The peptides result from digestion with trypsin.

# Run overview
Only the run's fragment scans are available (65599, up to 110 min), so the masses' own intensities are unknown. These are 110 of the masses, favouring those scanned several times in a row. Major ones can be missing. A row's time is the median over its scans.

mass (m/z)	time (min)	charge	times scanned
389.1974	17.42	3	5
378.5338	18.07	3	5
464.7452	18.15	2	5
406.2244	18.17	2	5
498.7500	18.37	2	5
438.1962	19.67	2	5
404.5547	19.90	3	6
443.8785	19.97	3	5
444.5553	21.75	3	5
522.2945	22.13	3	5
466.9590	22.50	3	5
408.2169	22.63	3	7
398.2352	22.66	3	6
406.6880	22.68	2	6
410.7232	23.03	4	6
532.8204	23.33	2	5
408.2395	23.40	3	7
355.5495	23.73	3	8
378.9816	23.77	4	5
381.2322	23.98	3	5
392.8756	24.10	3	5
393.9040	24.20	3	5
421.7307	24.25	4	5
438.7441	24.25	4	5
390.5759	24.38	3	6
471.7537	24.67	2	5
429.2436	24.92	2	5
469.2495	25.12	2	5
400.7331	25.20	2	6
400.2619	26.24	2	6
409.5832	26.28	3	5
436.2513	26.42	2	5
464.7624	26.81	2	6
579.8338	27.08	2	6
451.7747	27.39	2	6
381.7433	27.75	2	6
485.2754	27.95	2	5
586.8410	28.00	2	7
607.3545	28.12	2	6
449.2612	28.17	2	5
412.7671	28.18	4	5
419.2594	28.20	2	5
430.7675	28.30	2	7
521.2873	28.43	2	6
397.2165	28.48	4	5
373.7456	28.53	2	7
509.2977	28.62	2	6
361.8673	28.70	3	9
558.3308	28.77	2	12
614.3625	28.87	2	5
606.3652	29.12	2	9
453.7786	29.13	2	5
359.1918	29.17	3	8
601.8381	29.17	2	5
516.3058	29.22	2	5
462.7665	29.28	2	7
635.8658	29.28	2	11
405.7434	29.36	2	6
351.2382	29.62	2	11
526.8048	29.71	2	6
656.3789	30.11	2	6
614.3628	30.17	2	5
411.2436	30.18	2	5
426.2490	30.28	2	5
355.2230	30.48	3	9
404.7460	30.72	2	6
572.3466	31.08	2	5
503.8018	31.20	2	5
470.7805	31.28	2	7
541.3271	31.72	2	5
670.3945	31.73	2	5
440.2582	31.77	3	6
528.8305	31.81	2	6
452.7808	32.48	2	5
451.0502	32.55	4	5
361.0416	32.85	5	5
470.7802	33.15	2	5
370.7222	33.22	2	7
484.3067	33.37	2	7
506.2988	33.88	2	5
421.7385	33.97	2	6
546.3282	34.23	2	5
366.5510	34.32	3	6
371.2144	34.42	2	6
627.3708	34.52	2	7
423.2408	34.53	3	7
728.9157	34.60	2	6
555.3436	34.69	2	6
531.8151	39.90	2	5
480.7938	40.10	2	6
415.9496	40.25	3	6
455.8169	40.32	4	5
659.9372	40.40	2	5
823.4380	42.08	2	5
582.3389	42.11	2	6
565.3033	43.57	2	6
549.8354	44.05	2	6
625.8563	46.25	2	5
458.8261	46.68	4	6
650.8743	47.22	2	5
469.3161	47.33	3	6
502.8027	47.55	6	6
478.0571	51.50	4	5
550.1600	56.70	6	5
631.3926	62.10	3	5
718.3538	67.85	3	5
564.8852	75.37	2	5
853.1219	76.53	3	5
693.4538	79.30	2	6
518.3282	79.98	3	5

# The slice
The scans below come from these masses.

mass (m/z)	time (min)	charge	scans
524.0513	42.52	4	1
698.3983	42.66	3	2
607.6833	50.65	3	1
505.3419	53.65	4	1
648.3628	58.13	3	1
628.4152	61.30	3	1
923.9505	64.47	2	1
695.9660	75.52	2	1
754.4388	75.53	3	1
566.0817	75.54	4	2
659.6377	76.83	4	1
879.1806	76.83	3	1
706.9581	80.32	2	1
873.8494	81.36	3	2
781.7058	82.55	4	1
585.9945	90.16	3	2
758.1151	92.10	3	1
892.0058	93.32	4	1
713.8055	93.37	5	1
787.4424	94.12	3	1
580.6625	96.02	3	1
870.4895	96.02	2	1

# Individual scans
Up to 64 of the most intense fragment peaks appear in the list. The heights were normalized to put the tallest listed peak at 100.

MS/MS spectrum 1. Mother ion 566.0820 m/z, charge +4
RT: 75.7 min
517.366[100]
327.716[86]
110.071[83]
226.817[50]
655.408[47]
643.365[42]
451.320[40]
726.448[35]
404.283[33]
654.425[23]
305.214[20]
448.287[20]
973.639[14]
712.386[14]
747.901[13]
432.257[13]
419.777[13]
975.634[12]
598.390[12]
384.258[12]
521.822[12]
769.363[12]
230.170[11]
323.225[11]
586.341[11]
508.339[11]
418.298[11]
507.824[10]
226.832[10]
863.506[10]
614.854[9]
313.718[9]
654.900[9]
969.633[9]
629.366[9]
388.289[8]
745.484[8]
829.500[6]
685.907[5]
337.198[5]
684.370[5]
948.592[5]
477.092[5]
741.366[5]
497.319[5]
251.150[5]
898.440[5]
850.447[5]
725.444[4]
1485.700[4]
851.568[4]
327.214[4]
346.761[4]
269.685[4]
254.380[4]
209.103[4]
Peaks accounted for: 110.071 [imm. H] | 209.103 [internal HA] | 251.150 [internal IH] | 305.214 [intact tag] | 327.716 [b(3)^2] | 384.258 [b(4)^2] | 404.283 [b(1)] | 419.777 [b(5)^2] | 432.257 [y(5)^2] | 448.287 [b(6)^2] | 451.320 [y(1)] | 517.366 [b(2)] | 521.822 [b(7)^2] | 586.341 [b(8)^2] | 598.390 [y(2)] | 614.854 [b(9)^2] | 643.365 [b(10)^2] | 654.425 [b(3)] | 655.408 [y(3)] | 712.386 [y(11)^2] | 726.448 [y(4)] | 747.901 [y(12)^2] | 863.506 [y(5)]
Likeliest peptide: (+304.21)-VIHLAGFEGGLHAGFK(+304.21)
Estimated probability: 0.99

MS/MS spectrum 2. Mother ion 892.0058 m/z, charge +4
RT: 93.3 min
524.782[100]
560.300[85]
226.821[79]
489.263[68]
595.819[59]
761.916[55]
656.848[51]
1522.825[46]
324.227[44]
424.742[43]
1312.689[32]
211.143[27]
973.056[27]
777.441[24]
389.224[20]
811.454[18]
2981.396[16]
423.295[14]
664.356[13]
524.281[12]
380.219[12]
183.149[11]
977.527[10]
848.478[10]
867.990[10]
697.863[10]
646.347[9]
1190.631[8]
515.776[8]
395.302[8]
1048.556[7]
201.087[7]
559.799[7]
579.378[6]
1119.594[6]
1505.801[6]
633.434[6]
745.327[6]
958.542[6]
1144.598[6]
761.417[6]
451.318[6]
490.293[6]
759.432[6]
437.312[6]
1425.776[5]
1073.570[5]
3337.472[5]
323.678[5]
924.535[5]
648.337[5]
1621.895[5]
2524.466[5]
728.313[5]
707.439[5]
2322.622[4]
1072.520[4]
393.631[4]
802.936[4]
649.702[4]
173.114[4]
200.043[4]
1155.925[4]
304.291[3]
Peaks accounted for: 324.227 [internal IIP] | 423.295 [internal PIIV] | 437.312 [internal IIPI] | 451.318 [y(1)] | 490.293 [b(3)] | 579.378 [y(2)] | 633.434 [internal PIIVPL] | 646.347 [b(5)-18] | 648.337 [y(9)-17^2] | 656.848 [y(9)^2] | 664.356 [b(5)] | 707.439 [y(3)] | 759.432 [b(6)-18] | 761.916 [y(11)^2] | 777.441 [b(6)] | 802.936 [y(12)-17^2] | 811.454 [y(12)^2] | 848.478 [b(7)] | 867.990 [y(13)^2] | 924.535 [y(14)^2] | 958.542 [y(5)] | 973.056 [y(15)^2] | 977.527 [b(8)] | 1048.556 [b(9)] | 1073.570 [y(6)] | 1119.594 [b(10)] | 1144.598 [y(7)] | 1190.631 [b(11)] | 1312.689 [y(9)] | 1425.776 [y(10)] | 1505.801 [y(11)-17] | 1522.825 [y(11)] | 1621.895 [y(12)]
Likeliest peptide: (+304.21)-GGASSIAEAAAFGIIPIIVPLPAADNHQQK(+304.21)
Estimated probability: 0.99

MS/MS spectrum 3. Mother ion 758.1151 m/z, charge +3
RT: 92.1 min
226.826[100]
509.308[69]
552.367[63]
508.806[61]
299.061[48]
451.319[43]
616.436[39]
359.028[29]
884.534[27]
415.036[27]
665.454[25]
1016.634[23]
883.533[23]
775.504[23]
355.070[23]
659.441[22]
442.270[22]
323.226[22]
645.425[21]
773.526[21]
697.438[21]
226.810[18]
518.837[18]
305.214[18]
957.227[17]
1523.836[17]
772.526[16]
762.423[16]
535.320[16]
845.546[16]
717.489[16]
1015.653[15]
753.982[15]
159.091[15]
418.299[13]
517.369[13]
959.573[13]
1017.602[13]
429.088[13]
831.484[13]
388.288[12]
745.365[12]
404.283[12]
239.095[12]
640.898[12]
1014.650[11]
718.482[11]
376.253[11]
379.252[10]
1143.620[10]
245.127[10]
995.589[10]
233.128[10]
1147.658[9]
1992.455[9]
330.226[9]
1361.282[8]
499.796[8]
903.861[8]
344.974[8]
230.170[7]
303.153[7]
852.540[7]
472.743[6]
Peaks accounted for: 159.091 [imm. W] | 305.214 [intact tag] | 404.283 [b(1)] | 451.319 [y(1)] | 517.369 [b(2)] | 552.367 [y(2)] | 616.436 [b(3)] | 665.454 [y(3)] | 717.489 [b(4)] | 845.546 [b(6)] | 959.573 [b(7)] | 995.589 [y(6)]
Likeliest peptide: (+304.21)-VLVTGANGFLGSWLTK(+304.21) as its M+1 isotope
Estimated probability: 0.90
Competing matches: (+304.21)-VLVTGAN(+0.98)GFLGSWLTK(+304.21) - 0.10
Deamidation and a 13C precursor both add about 1 Da.

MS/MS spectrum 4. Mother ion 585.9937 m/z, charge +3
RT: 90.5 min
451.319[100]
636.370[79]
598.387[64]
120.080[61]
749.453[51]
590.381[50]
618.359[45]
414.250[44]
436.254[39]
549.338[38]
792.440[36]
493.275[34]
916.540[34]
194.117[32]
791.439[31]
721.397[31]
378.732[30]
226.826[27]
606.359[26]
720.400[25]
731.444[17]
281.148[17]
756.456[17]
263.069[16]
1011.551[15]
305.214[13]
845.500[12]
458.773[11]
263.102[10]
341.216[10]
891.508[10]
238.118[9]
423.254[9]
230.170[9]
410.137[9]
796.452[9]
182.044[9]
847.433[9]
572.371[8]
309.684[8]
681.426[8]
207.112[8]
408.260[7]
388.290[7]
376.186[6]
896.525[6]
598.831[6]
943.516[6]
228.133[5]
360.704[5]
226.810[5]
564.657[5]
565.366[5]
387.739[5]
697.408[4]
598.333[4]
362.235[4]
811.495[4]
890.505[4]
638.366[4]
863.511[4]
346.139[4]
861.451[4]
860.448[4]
Peaks accounted for: 120.080 [imm. F] | 263.069 [internal DM(+15.99)] | 263.102 [internal FD] | 305.214 [intact tag] | 376.186 [internal LFD] | 408.260 [a(1)] | 410.137 [internal FDM(+15.99)] | 436.254 [b(1)] | 451.319 [y(1)] | 549.338 [b(2)] | 564.657 [precursor-64^3] | 598.387 [y(2)] | 618.359 [b(3)-18] | 636.370 [b(3)] | 681.426 [y(3)-64] | 731.444 [b(4)-18] | 749.453 [b(4)] | 796.452 [y(4)-64] | 860.448 [y(4)] | 861.451 [y(4) M+1] | 896.525 [b(5)] | 943.516 [y(5)-64] | 1011.551 [b(6)]
Likeliest peptide: (+304.21)-MISLFDM(+15.99)FK(+304.21)
Estimated probability: 0.99

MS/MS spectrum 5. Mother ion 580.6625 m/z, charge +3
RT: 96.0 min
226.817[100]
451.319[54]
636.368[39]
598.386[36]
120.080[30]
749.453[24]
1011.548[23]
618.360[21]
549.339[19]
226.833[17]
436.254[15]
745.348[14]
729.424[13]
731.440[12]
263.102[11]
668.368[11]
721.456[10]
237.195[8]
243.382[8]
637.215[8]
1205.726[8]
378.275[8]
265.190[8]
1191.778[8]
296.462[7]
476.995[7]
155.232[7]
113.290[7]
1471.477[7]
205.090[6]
Compared with scan 4, this peptide measures about 15.99 Da lighter. The peaks in common include scan 4's b(1), b(2), b(3), b(4), b(6), y(1) and y(2).
Peaks accounted for: 120.080 [imm. F] | 263.102 [internal FD] | 436.254 [b(1)] | 451.319 [y(1)] | 549.339 [b(2)] | 598.386 [y(2)] | 618.360 [b(3)-18] | 636.368 [b(3)] | 721.456 [a(4)] | 729.424 [y(3)] | 731.440 [b(4)-18] | 749.453 [b(4)] | 1011.548 [b(6)]
Likeliest peptide: (+304.21)-MISLFDMFK(+304.21)
Estimated probability: 0.99

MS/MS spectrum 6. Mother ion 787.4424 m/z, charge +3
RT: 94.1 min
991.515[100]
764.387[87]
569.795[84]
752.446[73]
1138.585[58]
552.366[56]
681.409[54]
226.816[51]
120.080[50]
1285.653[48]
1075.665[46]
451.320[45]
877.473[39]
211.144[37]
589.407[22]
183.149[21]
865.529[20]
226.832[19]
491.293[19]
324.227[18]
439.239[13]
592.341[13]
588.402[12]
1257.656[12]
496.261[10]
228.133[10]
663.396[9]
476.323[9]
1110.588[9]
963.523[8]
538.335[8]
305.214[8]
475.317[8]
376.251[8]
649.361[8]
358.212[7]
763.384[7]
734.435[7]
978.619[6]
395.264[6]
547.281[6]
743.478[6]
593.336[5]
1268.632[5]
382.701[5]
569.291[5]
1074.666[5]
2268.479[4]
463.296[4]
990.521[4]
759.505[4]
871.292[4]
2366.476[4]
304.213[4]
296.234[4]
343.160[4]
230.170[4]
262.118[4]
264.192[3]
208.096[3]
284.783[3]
Peaks accounted for: 120.080 [imm. F] | 183.149 [internal PL-28] | 211.144 [internal PL] | 228.133 [internal LN] | 262.118 [internal NF] | 305.214 [intact tag] | 324.227 [internal PLI] | 343.160 [internal DLN] | 358.212 [internal FPL] | 395.264 [internal PLIA] | 451.320 [y(1)] | 463.296 [a(1)] | 491.293 [b(1)] | 538.335 [y(7)^2] | 552.366 [y(2)] | 592.341 [b(2)] | 649.361 [b(3)] | 663.396 [y(3)-18] | 681.409 [y(3)] | 734.435 [y(4)-18] | 752.446 [y(4)] | 764.387 [b(4)] | 865.529 [y(5)] | 877.473 [b(5)] | 963.523 [a(6)] | 978.619 [y(6)] | 991.515 [b(6)] | 1075.665 [y(7)] | 1110.588 [a(7)] | 1138.585 [b(7)] | 1257.656 [a(8)] | 1268.632 [b(8)-17] | 1285.653 [b(8)]
Likeliest peptide: (+304.21)-WTGDLNFFPLIAETK(+304.21)
Estimated probability: 0.99

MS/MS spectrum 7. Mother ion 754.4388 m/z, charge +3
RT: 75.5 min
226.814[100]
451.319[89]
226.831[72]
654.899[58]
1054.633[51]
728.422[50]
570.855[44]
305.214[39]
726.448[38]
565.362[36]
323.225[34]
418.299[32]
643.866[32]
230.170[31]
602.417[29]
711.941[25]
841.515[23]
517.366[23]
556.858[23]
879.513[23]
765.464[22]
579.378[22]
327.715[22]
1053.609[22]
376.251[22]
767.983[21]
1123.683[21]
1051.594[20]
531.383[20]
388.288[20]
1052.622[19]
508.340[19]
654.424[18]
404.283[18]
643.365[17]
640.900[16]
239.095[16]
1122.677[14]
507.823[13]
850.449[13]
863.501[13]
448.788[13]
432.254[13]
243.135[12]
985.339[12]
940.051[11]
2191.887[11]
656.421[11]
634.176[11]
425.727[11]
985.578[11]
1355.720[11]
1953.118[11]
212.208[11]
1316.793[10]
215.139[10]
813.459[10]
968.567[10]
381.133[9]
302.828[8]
Same neutral mass as scan 1, at another charge and at about the same time. Recurring here: scan 1's b(2), b(3), b(3)^2, b(10)^2, y(1), y(4), y(5) and y(5)^2.
Peaks accounted for: 305.214 [intact tag] | 327.715 [b(3)^2] | 404.283 [b(1)] | 432.254 [y(5)^2] | 451.319 [y(1)] | 517.366 [b(2)] | 643.365 [b(10)^2] | 654.424 [b(3)] | 726.448 [y(4)] | 863.501 [y(5)]
Likeliest peptide: (+304.21)-VIHLAGFEGGLHAGFK(+304.21)
Estimated probability: 0.90

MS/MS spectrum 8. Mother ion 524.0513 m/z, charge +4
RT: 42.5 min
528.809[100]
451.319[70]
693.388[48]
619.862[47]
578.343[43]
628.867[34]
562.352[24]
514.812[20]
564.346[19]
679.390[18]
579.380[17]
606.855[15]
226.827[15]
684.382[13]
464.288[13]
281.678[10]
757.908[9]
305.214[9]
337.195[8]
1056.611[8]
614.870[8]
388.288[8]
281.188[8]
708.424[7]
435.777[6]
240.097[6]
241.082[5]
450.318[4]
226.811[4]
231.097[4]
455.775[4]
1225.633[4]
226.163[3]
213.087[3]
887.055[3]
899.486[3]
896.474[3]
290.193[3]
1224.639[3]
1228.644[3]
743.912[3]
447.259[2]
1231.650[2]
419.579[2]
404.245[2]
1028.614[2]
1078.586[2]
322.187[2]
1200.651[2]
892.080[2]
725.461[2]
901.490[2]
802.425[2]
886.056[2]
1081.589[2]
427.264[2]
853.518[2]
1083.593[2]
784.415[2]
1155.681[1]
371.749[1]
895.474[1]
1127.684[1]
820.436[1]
Peaks accounted for: 213.087 [internal TE-18] | 226.163 [y(1)^2] | 231.097 [internal TE] | 281.678 [y(2)-17^2] | 290.193 [y(2)^2] | 305.214 [intact tag] | 371.749 [b(4)^2] | 427.264 [b(5)-17^2] | 435.777 [b(5)^2] | 451.319 [y(1)] | 455.775 [b(6)-17^2] | 464.288 [b(6)^2] | 528.809 [b(7)^2] | 562.352 [y(2)-17] | 578.343 [b(8)^2] | 579.380 [y(2)] | 619.862 [b(9)-18^2] | 628.867 [b(9)^2] | 684.382 [b(10)-18^2] | 693.388 [b(10)^2] | 708.424 [y(3)] | 725.461 [b(4)-17] | 757.908 [b(11)^2] | 820.436 [y(4)-17] | 853.518 [b(5)-17] | 1028.614 [a(7)] | 1056.611 [b(7)] | 1127.684 [a(8)] | 1155.681 [b(8)]
Likeliest peptide: (+304.21)-ARPIQGEVTEEQK(+304.21)
Estimated probability: 0.99

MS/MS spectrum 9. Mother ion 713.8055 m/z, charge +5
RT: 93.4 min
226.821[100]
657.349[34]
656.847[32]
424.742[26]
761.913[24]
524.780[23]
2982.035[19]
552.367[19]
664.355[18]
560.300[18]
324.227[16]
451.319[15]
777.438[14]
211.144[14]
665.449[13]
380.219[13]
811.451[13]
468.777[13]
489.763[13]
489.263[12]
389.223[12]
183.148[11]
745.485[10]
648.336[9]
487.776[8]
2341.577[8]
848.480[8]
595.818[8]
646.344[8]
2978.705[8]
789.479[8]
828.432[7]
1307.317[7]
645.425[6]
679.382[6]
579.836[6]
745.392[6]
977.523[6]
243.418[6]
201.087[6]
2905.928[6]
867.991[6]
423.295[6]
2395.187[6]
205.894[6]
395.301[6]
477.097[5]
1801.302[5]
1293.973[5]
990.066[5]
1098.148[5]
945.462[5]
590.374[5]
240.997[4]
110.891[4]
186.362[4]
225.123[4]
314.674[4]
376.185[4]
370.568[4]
The same neutral mass as scan 2, at another charge and at about the same time. The peaks in common include scan 2's b(6), b(7), b(8), y(1), y(9)^2, y(11)^2, y(12)^2 and y(13)^2.
Peaks accounted for: 324.227 [internal IIP] | 423.295 [internal PIIV] | 451.319 [y(1)] | 646.344 [b(5)-18] | 648.336 [y(9)-17^2] | 656.847 [y(9)^2] | 657.349 [y(9)^2 M+1] | 664.355 [b(5)] | 761.913 [y(11)^2] | 777.438 [b(6)] | 811.451 [y(12)^2] | 848.480 [b(7)] | 867.991 [y(13)^2] | 977.523 [b(8)]
Likeliest peptide: (+304.21)-GGASSIAEAAAFGIIPIIVPLPAADNHQQK(+304.21)
Estimated probability: 0.90

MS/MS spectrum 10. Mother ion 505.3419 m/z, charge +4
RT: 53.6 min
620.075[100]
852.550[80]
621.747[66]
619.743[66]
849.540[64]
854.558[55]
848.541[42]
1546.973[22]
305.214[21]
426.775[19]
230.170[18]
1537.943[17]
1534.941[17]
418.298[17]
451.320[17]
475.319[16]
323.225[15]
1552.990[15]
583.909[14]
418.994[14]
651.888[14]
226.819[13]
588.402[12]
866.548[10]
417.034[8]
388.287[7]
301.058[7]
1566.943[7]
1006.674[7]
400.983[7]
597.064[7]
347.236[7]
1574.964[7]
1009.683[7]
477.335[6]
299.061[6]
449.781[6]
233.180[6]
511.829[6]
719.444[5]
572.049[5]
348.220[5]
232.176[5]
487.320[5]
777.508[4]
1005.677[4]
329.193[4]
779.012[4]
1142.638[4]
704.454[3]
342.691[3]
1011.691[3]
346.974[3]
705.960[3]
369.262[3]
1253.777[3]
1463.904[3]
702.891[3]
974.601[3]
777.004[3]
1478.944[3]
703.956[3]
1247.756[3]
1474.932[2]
Peaks accounted for: 305.214 [intact tag] | 369.262 [b(1)^2] | 426.775 [b(2)^2] | 451.320 [y(1)] | 511.829 [b(4)^2] | 583.909 [y(5)^2] | 852.550 [b(2)] | 1009.683 [precursor^2]
Likeliest peptide: (+304.21)-K(+304.21)DGLLK(+304.21)K(+304.21)
Estimated probability: 0.90

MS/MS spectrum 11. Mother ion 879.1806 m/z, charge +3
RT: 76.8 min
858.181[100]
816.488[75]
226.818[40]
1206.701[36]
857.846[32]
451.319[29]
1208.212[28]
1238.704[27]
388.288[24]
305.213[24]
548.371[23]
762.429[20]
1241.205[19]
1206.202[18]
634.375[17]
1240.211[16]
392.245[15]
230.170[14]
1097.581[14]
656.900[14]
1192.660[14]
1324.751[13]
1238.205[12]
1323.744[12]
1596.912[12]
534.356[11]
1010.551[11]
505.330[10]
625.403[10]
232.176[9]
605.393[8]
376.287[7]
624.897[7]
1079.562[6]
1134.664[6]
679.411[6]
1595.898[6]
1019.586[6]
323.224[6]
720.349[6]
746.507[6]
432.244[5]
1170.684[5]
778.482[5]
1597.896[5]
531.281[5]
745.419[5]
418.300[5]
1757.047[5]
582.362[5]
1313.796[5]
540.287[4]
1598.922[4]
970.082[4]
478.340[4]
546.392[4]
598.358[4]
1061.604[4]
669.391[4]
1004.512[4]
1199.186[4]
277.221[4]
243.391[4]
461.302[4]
Peaks accounted for: 305.213 [intact tag] | 392.245 [b(1)] | 451.319 [y(1)] | 505.330 [b(2)] | 534.356 [y(2)-64] | 598.358 [y(2)] | 605.393 [y(3)-64] | 624.897 [y(6)-64^2] | 625.403 [y(6)-64^2 M+1] | 634.375 [b(3)] | 656.900 [y(6)^2] | 669.391 [y(3)] | 746.507 [internal SIIK(+304.21)] | 762.429 [b(4)] | 816.488 [y(5)-64] | 857.846 [precursor-64^3] | 1010.551 [b(6)] | 1019.586 [b(13)^2] | 1079.562 [b(7)-18] | 1097.581 [b(7)] | 1192.660 [b(8)-18] | 1323.744 [b(9)] | 1324.751 [b(9) M+1]
Likeliest peptide: (+304.21)-SIEQTFSIIK(+304.21)PNAM(+15.99)K(+304.21)
Estimated probability: 0.99

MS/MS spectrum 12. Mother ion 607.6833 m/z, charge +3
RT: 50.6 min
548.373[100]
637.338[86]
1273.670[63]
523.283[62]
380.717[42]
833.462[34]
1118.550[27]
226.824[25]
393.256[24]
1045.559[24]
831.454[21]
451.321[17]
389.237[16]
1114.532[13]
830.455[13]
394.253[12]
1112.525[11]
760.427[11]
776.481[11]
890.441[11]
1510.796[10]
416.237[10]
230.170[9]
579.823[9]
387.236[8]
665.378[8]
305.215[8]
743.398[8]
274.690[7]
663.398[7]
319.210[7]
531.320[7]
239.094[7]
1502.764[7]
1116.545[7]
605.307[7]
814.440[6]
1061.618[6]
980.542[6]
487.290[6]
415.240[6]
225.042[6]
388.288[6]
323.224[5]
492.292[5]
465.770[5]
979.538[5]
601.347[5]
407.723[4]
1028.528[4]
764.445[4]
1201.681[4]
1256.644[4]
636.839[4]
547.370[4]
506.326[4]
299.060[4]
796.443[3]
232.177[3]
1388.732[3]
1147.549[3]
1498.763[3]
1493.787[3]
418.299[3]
Peaks accounted for: 274.690 [y(2)^2] | 305.215 [intact tag] | 380.717 [b(4)^2] | 407.723 [b(5)-17^2] | 416.237 [b(5)^2] | 451.321 [y(1)] | 465.770 [b(6)^2] | 523.283 [b(7)^2] | 548.373 [y(2)] | 579.823 [b(8)^2] | 637.338 [b(9)^2] | 663.398 [y(3)] | 743.398 [b(4)-17] | 760.427 [b(4)] | 776.481 [y(4)] | 814.440 [b(5)-17] | 1028.528 [b(7)-17] | 1045.559 [b(7)] | 1061.618 [y(7)] | 1256.644 [b(9)-17] | 1273.670 [b(9)]
Likeliest peptide: (+304.21)-SRPDAVDLDPK(+304.21)
Estimated probability: 0.99

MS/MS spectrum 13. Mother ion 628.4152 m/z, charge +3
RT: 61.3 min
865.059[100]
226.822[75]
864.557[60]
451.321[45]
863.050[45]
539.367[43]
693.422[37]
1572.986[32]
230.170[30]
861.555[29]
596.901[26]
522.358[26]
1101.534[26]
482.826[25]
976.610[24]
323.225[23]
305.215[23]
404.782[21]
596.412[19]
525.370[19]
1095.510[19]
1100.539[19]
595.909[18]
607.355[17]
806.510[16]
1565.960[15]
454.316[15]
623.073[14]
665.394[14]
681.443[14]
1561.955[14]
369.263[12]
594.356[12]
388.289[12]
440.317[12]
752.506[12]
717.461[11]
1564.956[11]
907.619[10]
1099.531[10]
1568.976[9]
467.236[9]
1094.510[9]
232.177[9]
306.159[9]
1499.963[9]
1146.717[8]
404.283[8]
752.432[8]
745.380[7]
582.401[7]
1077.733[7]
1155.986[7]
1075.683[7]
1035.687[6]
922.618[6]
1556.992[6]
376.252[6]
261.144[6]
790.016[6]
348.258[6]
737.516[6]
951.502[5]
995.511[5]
Peaks accounted for: 305.215 [intact tag] | 369.263 [b(1)^2] | 404.782 [b(2)^2] | 451.321 [y(1)] | 454.316 [b(3)^2] | 482.826 [b(4)^2] | 522.358 [y(2)] | 539.367 [b(5)^2] | 595.909 [b(6)^2] | 596.412 [b(6)^2 M+1] | 681.443 [b(8)^2] | 693.422 [y(4)] | 737.516 [b(1)] | 806.510 [y(5)] | 907.619 [b(3)] | 976.610 [y(7)] | 1075.683 [y(8)] | 1077.733 [b(5)] | 1146.717 [y(9)]
Likeliest peptide: (+304.21)-K(+304.21)AVGLLGNAK(+304.21)
Estimated probability: 0.99

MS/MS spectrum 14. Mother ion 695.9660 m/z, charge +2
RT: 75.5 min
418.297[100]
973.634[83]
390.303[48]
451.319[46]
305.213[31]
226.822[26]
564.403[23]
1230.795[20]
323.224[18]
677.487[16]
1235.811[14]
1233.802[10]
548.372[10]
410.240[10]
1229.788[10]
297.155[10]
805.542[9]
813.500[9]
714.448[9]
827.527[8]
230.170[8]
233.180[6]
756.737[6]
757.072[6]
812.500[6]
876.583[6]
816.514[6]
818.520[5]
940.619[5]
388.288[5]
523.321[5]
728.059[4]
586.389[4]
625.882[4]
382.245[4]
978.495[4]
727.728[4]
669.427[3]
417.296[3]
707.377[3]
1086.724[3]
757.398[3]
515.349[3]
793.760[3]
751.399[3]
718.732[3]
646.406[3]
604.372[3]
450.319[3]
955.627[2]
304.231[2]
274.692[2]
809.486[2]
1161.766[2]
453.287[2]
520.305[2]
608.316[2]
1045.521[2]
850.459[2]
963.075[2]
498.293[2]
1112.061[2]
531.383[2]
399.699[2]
Peaks accounted for: 297.155 [internal PAQ] | 305.213 [intact tag] | 390.303 [a(1)] | 410.240 [internal PAQL] | 418.297 [b(1)] | 451.319 [y(1)] | 515.349 [b(2)] | 523.321 [internal PAQLL] | 564.403 [y(2)] | 586.389 [b(3)] | 677.487 [y(3)] | 714.448 [b(4)] | 805.542 [y(4)] | 827.527 [b(5)] | 876.583 [y(5)] | 940.619 [b(6)] | 973.634 [y(6)]
Likeliest peptide: (+304.21)-IPAQLLK(+304.21)
Estimated probability: 0.99

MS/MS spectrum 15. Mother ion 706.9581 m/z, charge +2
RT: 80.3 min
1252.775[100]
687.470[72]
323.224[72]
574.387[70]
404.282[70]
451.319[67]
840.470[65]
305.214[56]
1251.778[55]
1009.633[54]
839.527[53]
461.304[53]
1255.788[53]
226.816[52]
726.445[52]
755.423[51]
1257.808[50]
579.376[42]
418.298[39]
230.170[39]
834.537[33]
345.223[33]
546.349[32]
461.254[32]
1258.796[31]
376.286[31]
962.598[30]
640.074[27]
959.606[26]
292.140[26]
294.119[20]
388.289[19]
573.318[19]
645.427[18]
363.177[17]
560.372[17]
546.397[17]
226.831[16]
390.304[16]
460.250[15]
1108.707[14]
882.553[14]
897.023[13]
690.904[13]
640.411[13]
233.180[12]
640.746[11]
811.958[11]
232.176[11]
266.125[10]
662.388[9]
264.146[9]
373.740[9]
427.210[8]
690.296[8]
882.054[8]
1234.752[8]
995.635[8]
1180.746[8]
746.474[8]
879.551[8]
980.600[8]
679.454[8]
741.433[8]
Peaks accounted for: 305.214 [intact tag] | 376.286 [a(1)] | 404.282 [b(1)] | 451.319 [y(1)] | 461.304 [b(2)] | 546.397 [a(3)] | 574.387 [b(3)] | 579.376 [y(2)] | 687.470 [b(4)] | 726.445 [y(3)] | 834.537 [b(5)] | 839.527 [y(4)] | 962.598 [b(6)] | 1009.633 [y(6)]
Likeliest peptide: (+304.21)-VGILFQK(+304.21)
Estimated probability: 0.90

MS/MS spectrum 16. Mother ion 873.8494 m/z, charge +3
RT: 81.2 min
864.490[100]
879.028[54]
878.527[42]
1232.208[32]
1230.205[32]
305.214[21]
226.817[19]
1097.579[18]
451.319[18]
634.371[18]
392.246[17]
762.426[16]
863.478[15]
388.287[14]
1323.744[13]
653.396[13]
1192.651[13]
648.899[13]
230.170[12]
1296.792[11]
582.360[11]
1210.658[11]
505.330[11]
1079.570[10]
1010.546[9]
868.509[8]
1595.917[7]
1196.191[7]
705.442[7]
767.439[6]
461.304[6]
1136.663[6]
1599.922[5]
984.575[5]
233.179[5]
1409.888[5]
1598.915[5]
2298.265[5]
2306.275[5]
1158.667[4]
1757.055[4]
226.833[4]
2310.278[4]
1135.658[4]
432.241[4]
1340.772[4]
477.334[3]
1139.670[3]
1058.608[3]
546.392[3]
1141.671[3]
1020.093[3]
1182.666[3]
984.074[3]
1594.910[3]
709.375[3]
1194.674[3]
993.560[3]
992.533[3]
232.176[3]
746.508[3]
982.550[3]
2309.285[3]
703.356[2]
Compared with scan 11, this peptide measures about 15.99 Da lighter. The peaks in common include that scan's b(1), b(2), b(3), b(4), b(6), b(7), b(9) and y(1). Shifted by that mass, divided by the ion's charge: scan 11's y(2) to 582.360, y(3) to 653.396, y(6)^2 to 648.899.
Peaks accounted for: 305.214 [intact tag] | 392.246 [b(1)] | 451.319 [y(1)] | 477.334 [a(2)] | 505.330 [b(2)] | 546.392 [internal IK(+304.21)] | 582.360 [y(2)] | 634.371 [b(3)] | 648.899 [y(6)^2] | 653.396 [y(3)] | 705.442 [y(7)^2] | 746.508 [internal SIIK(+304.21)] | 762.426 [b(4)] | 767.439 [y(4)] | 863.478 [b(5)] | 864.490 [y(5)] | 878.527 [b(10)^2] | 879.028 [y(10)^2] | 982.550 [a(6)] | 984.074 [b(12)^2] | 984.575 [y(12)-18^2] | 992.533 [b(6)-18] | 1010.546 [b(6)] | 1079.570 [b(7)-18] | 1097.579 [b(7)] | 1182.666 [a(8)] | 1192.651 [b(8)-18] | 1210.658 [b(8)] | 1296.792 [y(6)] | 1323.744 [b(9)] | 1409.888 [y(7)] | 1757.055 [y(10)]
Likeliest peptide: (+304.21)-SIEQTFSIIK(+304.21)PNAMK(+304.21)
Estimated probability: 0.99

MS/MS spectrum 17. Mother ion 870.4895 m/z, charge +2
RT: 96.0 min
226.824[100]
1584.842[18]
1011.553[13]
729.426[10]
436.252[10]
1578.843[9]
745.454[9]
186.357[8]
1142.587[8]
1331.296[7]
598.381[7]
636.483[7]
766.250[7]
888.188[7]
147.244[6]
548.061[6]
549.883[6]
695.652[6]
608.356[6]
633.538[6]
Same neutral mass as scan 5, in a different charge state and at about the same time. Shared peaks include that scan's b(1), b(6), y(2) and y(3).
Peaks accounted for: 436.252 [b(1)] | 598.381 [y(2)] | 729.426 [y(3)] | 1011.553 [b(6)] | 1142.587 [b(7)]
Likeliest peptide: (+304.21)-MISLFDMFK(+304.21)
Estimated probability: 0.90

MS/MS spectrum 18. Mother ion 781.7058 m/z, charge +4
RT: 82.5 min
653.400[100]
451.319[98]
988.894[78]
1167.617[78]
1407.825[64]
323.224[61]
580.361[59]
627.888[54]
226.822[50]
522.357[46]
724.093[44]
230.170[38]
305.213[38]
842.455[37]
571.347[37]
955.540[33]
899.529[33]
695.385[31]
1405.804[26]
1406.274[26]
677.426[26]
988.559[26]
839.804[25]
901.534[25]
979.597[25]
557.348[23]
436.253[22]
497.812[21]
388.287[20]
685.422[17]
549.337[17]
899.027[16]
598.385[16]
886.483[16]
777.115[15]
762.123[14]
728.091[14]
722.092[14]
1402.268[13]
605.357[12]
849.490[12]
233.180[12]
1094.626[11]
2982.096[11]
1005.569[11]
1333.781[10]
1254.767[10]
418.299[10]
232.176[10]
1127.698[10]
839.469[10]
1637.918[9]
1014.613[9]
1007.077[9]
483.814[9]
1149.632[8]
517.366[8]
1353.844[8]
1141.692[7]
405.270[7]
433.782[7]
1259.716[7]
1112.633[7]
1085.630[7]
Peaks accounted for: no ion series assigned
Likeliest peptide: not identified

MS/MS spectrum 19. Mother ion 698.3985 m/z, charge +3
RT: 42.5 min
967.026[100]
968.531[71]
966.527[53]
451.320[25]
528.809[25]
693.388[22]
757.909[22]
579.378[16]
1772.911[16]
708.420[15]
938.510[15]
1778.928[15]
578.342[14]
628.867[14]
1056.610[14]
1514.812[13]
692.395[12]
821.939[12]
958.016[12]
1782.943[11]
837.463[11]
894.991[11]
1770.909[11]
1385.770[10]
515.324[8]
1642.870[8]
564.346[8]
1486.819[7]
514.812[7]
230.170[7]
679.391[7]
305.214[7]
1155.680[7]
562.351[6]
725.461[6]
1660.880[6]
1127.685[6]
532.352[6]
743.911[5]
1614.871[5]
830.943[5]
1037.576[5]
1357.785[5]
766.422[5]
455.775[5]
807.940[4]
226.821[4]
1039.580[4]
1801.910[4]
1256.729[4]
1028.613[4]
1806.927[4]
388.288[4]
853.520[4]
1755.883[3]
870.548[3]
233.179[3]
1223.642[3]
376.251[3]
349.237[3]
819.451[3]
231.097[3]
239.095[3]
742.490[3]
Same neutral mass as scan 8, in a different charge state and at about the same time. Shared peaks include that scan's b(8), b(8)^2, b(9)^2, b(10)^2, b(11)^2, y(1), y(2) and y(3).
Peaks accounted for: 231.097 [internal TE] | 305.214 [intact tag] | 376.251 [b(1)] | 451.320 [y(1)] | 455.775 [b(6)-17^2] | 515.324 [b(2)-17] | 528.809 [b(7)^2] | 532.352 [b(2)] | 562.351 [y(2)-17] | 578.342 [b(8)^2] | 579.378 [y(2)] | 628.867 [b(9)^2] | 692.395 [precursor-18^3] | 693.388 [b(10)^2] | 708.420 [y(3)] | 725.461 [b(4)-17] | 742.490 [b(4)] | 757.909 [b(11)^2] | 819.451 [y(4)-18] | 821.939 [b(12)^2] | 837.463 [y(4)] | 853.520 [b(5)-17] | 870.548 [b(5)] | 938.510 [y(5)] | 1028.613 [a(7)] | 1037.576 [y(6)] | 1039.580 [b(7)-17] | 1056.610 [b(7)] | 1127.685 [a(8)] | 1155.680 [b(8)] | 1223.642 [y(8)] | 1256.729 [b(9)] | 1385.770 [b(10)] | 1486.819 [a(11)] | 1514.812 [b(11)] | 1614.871 [a(12)] | 1642.870 [b(12)]
Likeliest peptide: (+304.21)-ARPIQGEVTEEQK(+304.21)
Estimated probability: 0.99

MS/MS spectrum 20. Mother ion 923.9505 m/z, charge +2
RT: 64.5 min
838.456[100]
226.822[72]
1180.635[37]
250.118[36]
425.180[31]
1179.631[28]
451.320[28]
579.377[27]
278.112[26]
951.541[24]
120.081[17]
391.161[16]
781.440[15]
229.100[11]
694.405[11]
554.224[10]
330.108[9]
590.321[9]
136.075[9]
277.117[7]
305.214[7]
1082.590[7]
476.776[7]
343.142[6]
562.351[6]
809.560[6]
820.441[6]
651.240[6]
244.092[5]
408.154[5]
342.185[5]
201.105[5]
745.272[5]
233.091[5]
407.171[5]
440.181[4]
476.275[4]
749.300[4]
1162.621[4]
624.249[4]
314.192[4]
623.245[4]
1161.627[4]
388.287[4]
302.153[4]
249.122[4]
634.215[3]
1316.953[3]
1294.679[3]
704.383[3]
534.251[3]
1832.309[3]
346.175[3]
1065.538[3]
Peaks accounted for: 120.081 [imm. F] | 136.075 [imm. Y] | 201.105 [internal PM-28] | 229.100 [internal PM] | 244.092 [internal EN] | 249.122 [internal FE-28] | 250.118 [a(2)] | 277.117 [internal FE] | 278.112 [b(2)] | 302.153 [internal MIG] | 305.214 [intact tag] | 342.185 [internal PMI] | 343.142 [internal NPM] | 391.161 [internal FEN] | 407.171 [b(3)-18] | 408.154 [b(3)-17] | 425.180 [b(3)] | 440.181 [internal YFE] | 451.320 [y(1)] | 476.275 [y(6)^2] | 554.224 [b(4)] | 562.351 [y(2)-17] | 579.377 [y(2)] | 590.321 [y(8)^2] | 651.240 [b(5)-17] | 694.405 [y(3)] | 781.440 [y(4)] | 820.441 [y(5)-18] | 838.456 [y(5)] | 951.541 [y(6)] | 1082.590 [y(7)] | 1161.627 [y(8)-18] | 1162.621 [y(8)-17] | 1179.631 [y(8)] | 1180.635 [y(8) M+1]
Likeliest peptide: NYFENPMIGSDQK(+304.21)
Estimated probability: 0.99

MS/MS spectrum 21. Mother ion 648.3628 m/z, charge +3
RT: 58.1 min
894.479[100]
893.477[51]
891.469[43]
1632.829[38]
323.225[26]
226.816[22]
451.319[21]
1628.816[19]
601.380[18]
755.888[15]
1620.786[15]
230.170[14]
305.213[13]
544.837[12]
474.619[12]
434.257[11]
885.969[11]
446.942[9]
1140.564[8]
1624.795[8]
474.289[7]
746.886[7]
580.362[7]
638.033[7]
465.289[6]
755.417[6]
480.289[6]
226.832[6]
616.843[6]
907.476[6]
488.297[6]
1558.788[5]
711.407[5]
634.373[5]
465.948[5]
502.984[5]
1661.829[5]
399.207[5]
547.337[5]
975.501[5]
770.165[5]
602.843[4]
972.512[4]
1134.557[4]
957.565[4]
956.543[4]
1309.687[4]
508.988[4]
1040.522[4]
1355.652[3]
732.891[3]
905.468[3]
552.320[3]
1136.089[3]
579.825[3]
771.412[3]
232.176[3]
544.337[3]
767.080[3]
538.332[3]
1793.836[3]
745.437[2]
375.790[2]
Peaks accounted for: 305.213 [intact tag] | 434.257 [b(1)] | 451.319 [y(1)] | 547.337 [b(2)] | 552.320 [b(7)^2] | 580.362 [y(2)] | 616.843 [b(8)^2] | 634.373 [b(3)] | 711.407 [y(3)] | 746.886 [b(10)^2] | 755.417 [y(10)^2] | 957.565 [b(6)-17] | 1040.522 [y(6)]
Likeliest peptide: (+304.21)-EISLRAEEMEK(+304.21)
Estimated probability: 0.90

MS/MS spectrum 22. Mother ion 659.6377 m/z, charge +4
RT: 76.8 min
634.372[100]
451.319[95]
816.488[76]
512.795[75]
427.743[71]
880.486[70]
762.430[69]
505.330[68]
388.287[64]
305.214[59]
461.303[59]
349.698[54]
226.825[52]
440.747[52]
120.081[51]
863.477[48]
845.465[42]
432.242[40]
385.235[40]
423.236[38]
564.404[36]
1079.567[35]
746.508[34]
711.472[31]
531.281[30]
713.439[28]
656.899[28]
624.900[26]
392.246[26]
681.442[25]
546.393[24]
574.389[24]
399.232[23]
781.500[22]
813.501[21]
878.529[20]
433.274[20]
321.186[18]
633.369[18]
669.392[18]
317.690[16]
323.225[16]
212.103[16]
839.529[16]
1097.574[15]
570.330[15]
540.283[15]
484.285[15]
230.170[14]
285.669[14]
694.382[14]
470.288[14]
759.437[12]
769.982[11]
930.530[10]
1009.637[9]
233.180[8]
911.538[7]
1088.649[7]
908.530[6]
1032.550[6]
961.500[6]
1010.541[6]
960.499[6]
Same neutral mass as scan 11, in a different charge state and at about the same time. The peaks in common include scan 11's b(2), b(3), b(4), b(6), b(7), y(1), y(3) and y(6)^2.
Peaks accounted for: 120.081 [imm. F] | 212.103 [internal PN] | 305.214 [intact tag] | 392.246 [b(1)] | 440.747 [y(5)^2] | 451.319 [y(1)] | 505.330 [b(2)] | 546.393 [internal IK(+304.21)] | 624.900 [y(6)-64^2] | 634.372 [b(3)] | 656.899 [y(6)^2] | 669.392 [y(3)] | 681.442 [y(7)-64^2] | 713.439 [y(7)^2] | 746.508 [internal SIIK(+304.21)] | 762.430 [b(4)] | 769.982 [y(8)^2] | 781.500 [y(9)-64^2] | 813.501 [y(9)^2] | 816.488 [y(5)-64] | 845.465 [b(5)-18] | 863.477 [b(5)] | 878.529 [b(10)^2] | 880.486 [y(5)] | 1010.541 [b(6)] | 1079.567 [b(7)-18] | 1097.574 [b(7)]
Likeliest peptide: (+304.21)-SIEQTFSIIK(+304.21)PNAM(+15.99)K(+304.21)
Estimated probability: 0.99

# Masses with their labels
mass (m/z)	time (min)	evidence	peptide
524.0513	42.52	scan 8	(+304.21)-ARPIQGEVTEEQK(+304.21)
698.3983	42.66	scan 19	(+304.21)-ARPIQGEVTEEQK(+304.21)
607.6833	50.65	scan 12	(+304.21)-SRPDAVDLDPK(+304.21)
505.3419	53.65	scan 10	(+304.21)-K(+304.21)DGLLK(+304.21)K(+304.21)
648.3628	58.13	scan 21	(+304.21)-EISLRAEEMEK(+304.21)
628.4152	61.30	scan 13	(+304.21)-K(+304.21)AVGLLGNAK(+304.21)
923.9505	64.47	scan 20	NYFENPMIGSDQK(+304.21)
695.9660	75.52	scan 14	(+304.21)-IPAQLLK(+304.21)
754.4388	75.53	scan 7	(+304.21)-VIHLAGFEGGLHAGFK(+304.21)
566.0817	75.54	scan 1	(+304.21)-VIHLAGFEGGLHAGFK(+304.21)
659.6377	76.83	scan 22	(+304.21)-SIEQTFSIIK(+304.21)PNAM(+15.99)K(+304.21)
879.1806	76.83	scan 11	(+304.21)-SIEQTFSIIK(+304.21)PNAM(+15.99)K(+304.21)
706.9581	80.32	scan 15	(+304.21)-VGILFQK(+304.21)
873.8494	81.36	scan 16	(+304.21)-SIEQTFSIIK(+304.21)PNAMK(+304.21)
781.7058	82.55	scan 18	no label
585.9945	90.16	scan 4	(+304.21)-MISLFDM(+15.99)FK(+304.21)
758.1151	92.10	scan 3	(+304.21)-VLVTGANGFLGSWLTK(+304.21) as its M+1 isotope
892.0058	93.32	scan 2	(+304.21)-GGASSIAEAAAFGIIPIIVPLPAADNHQQK(+304.21)
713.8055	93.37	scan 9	(+304.21)-GGASSIAEAAAFGIIPIIVPLPAADNHQQK(+304.21)
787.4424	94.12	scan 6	(+304.21)-WTGDLNFFPLIAETK(+304.21)
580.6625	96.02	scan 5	(+304.21)-MISLFDMFK(+304.21)
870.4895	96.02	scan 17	(+304.21)-MISLFDMFK(+304.21)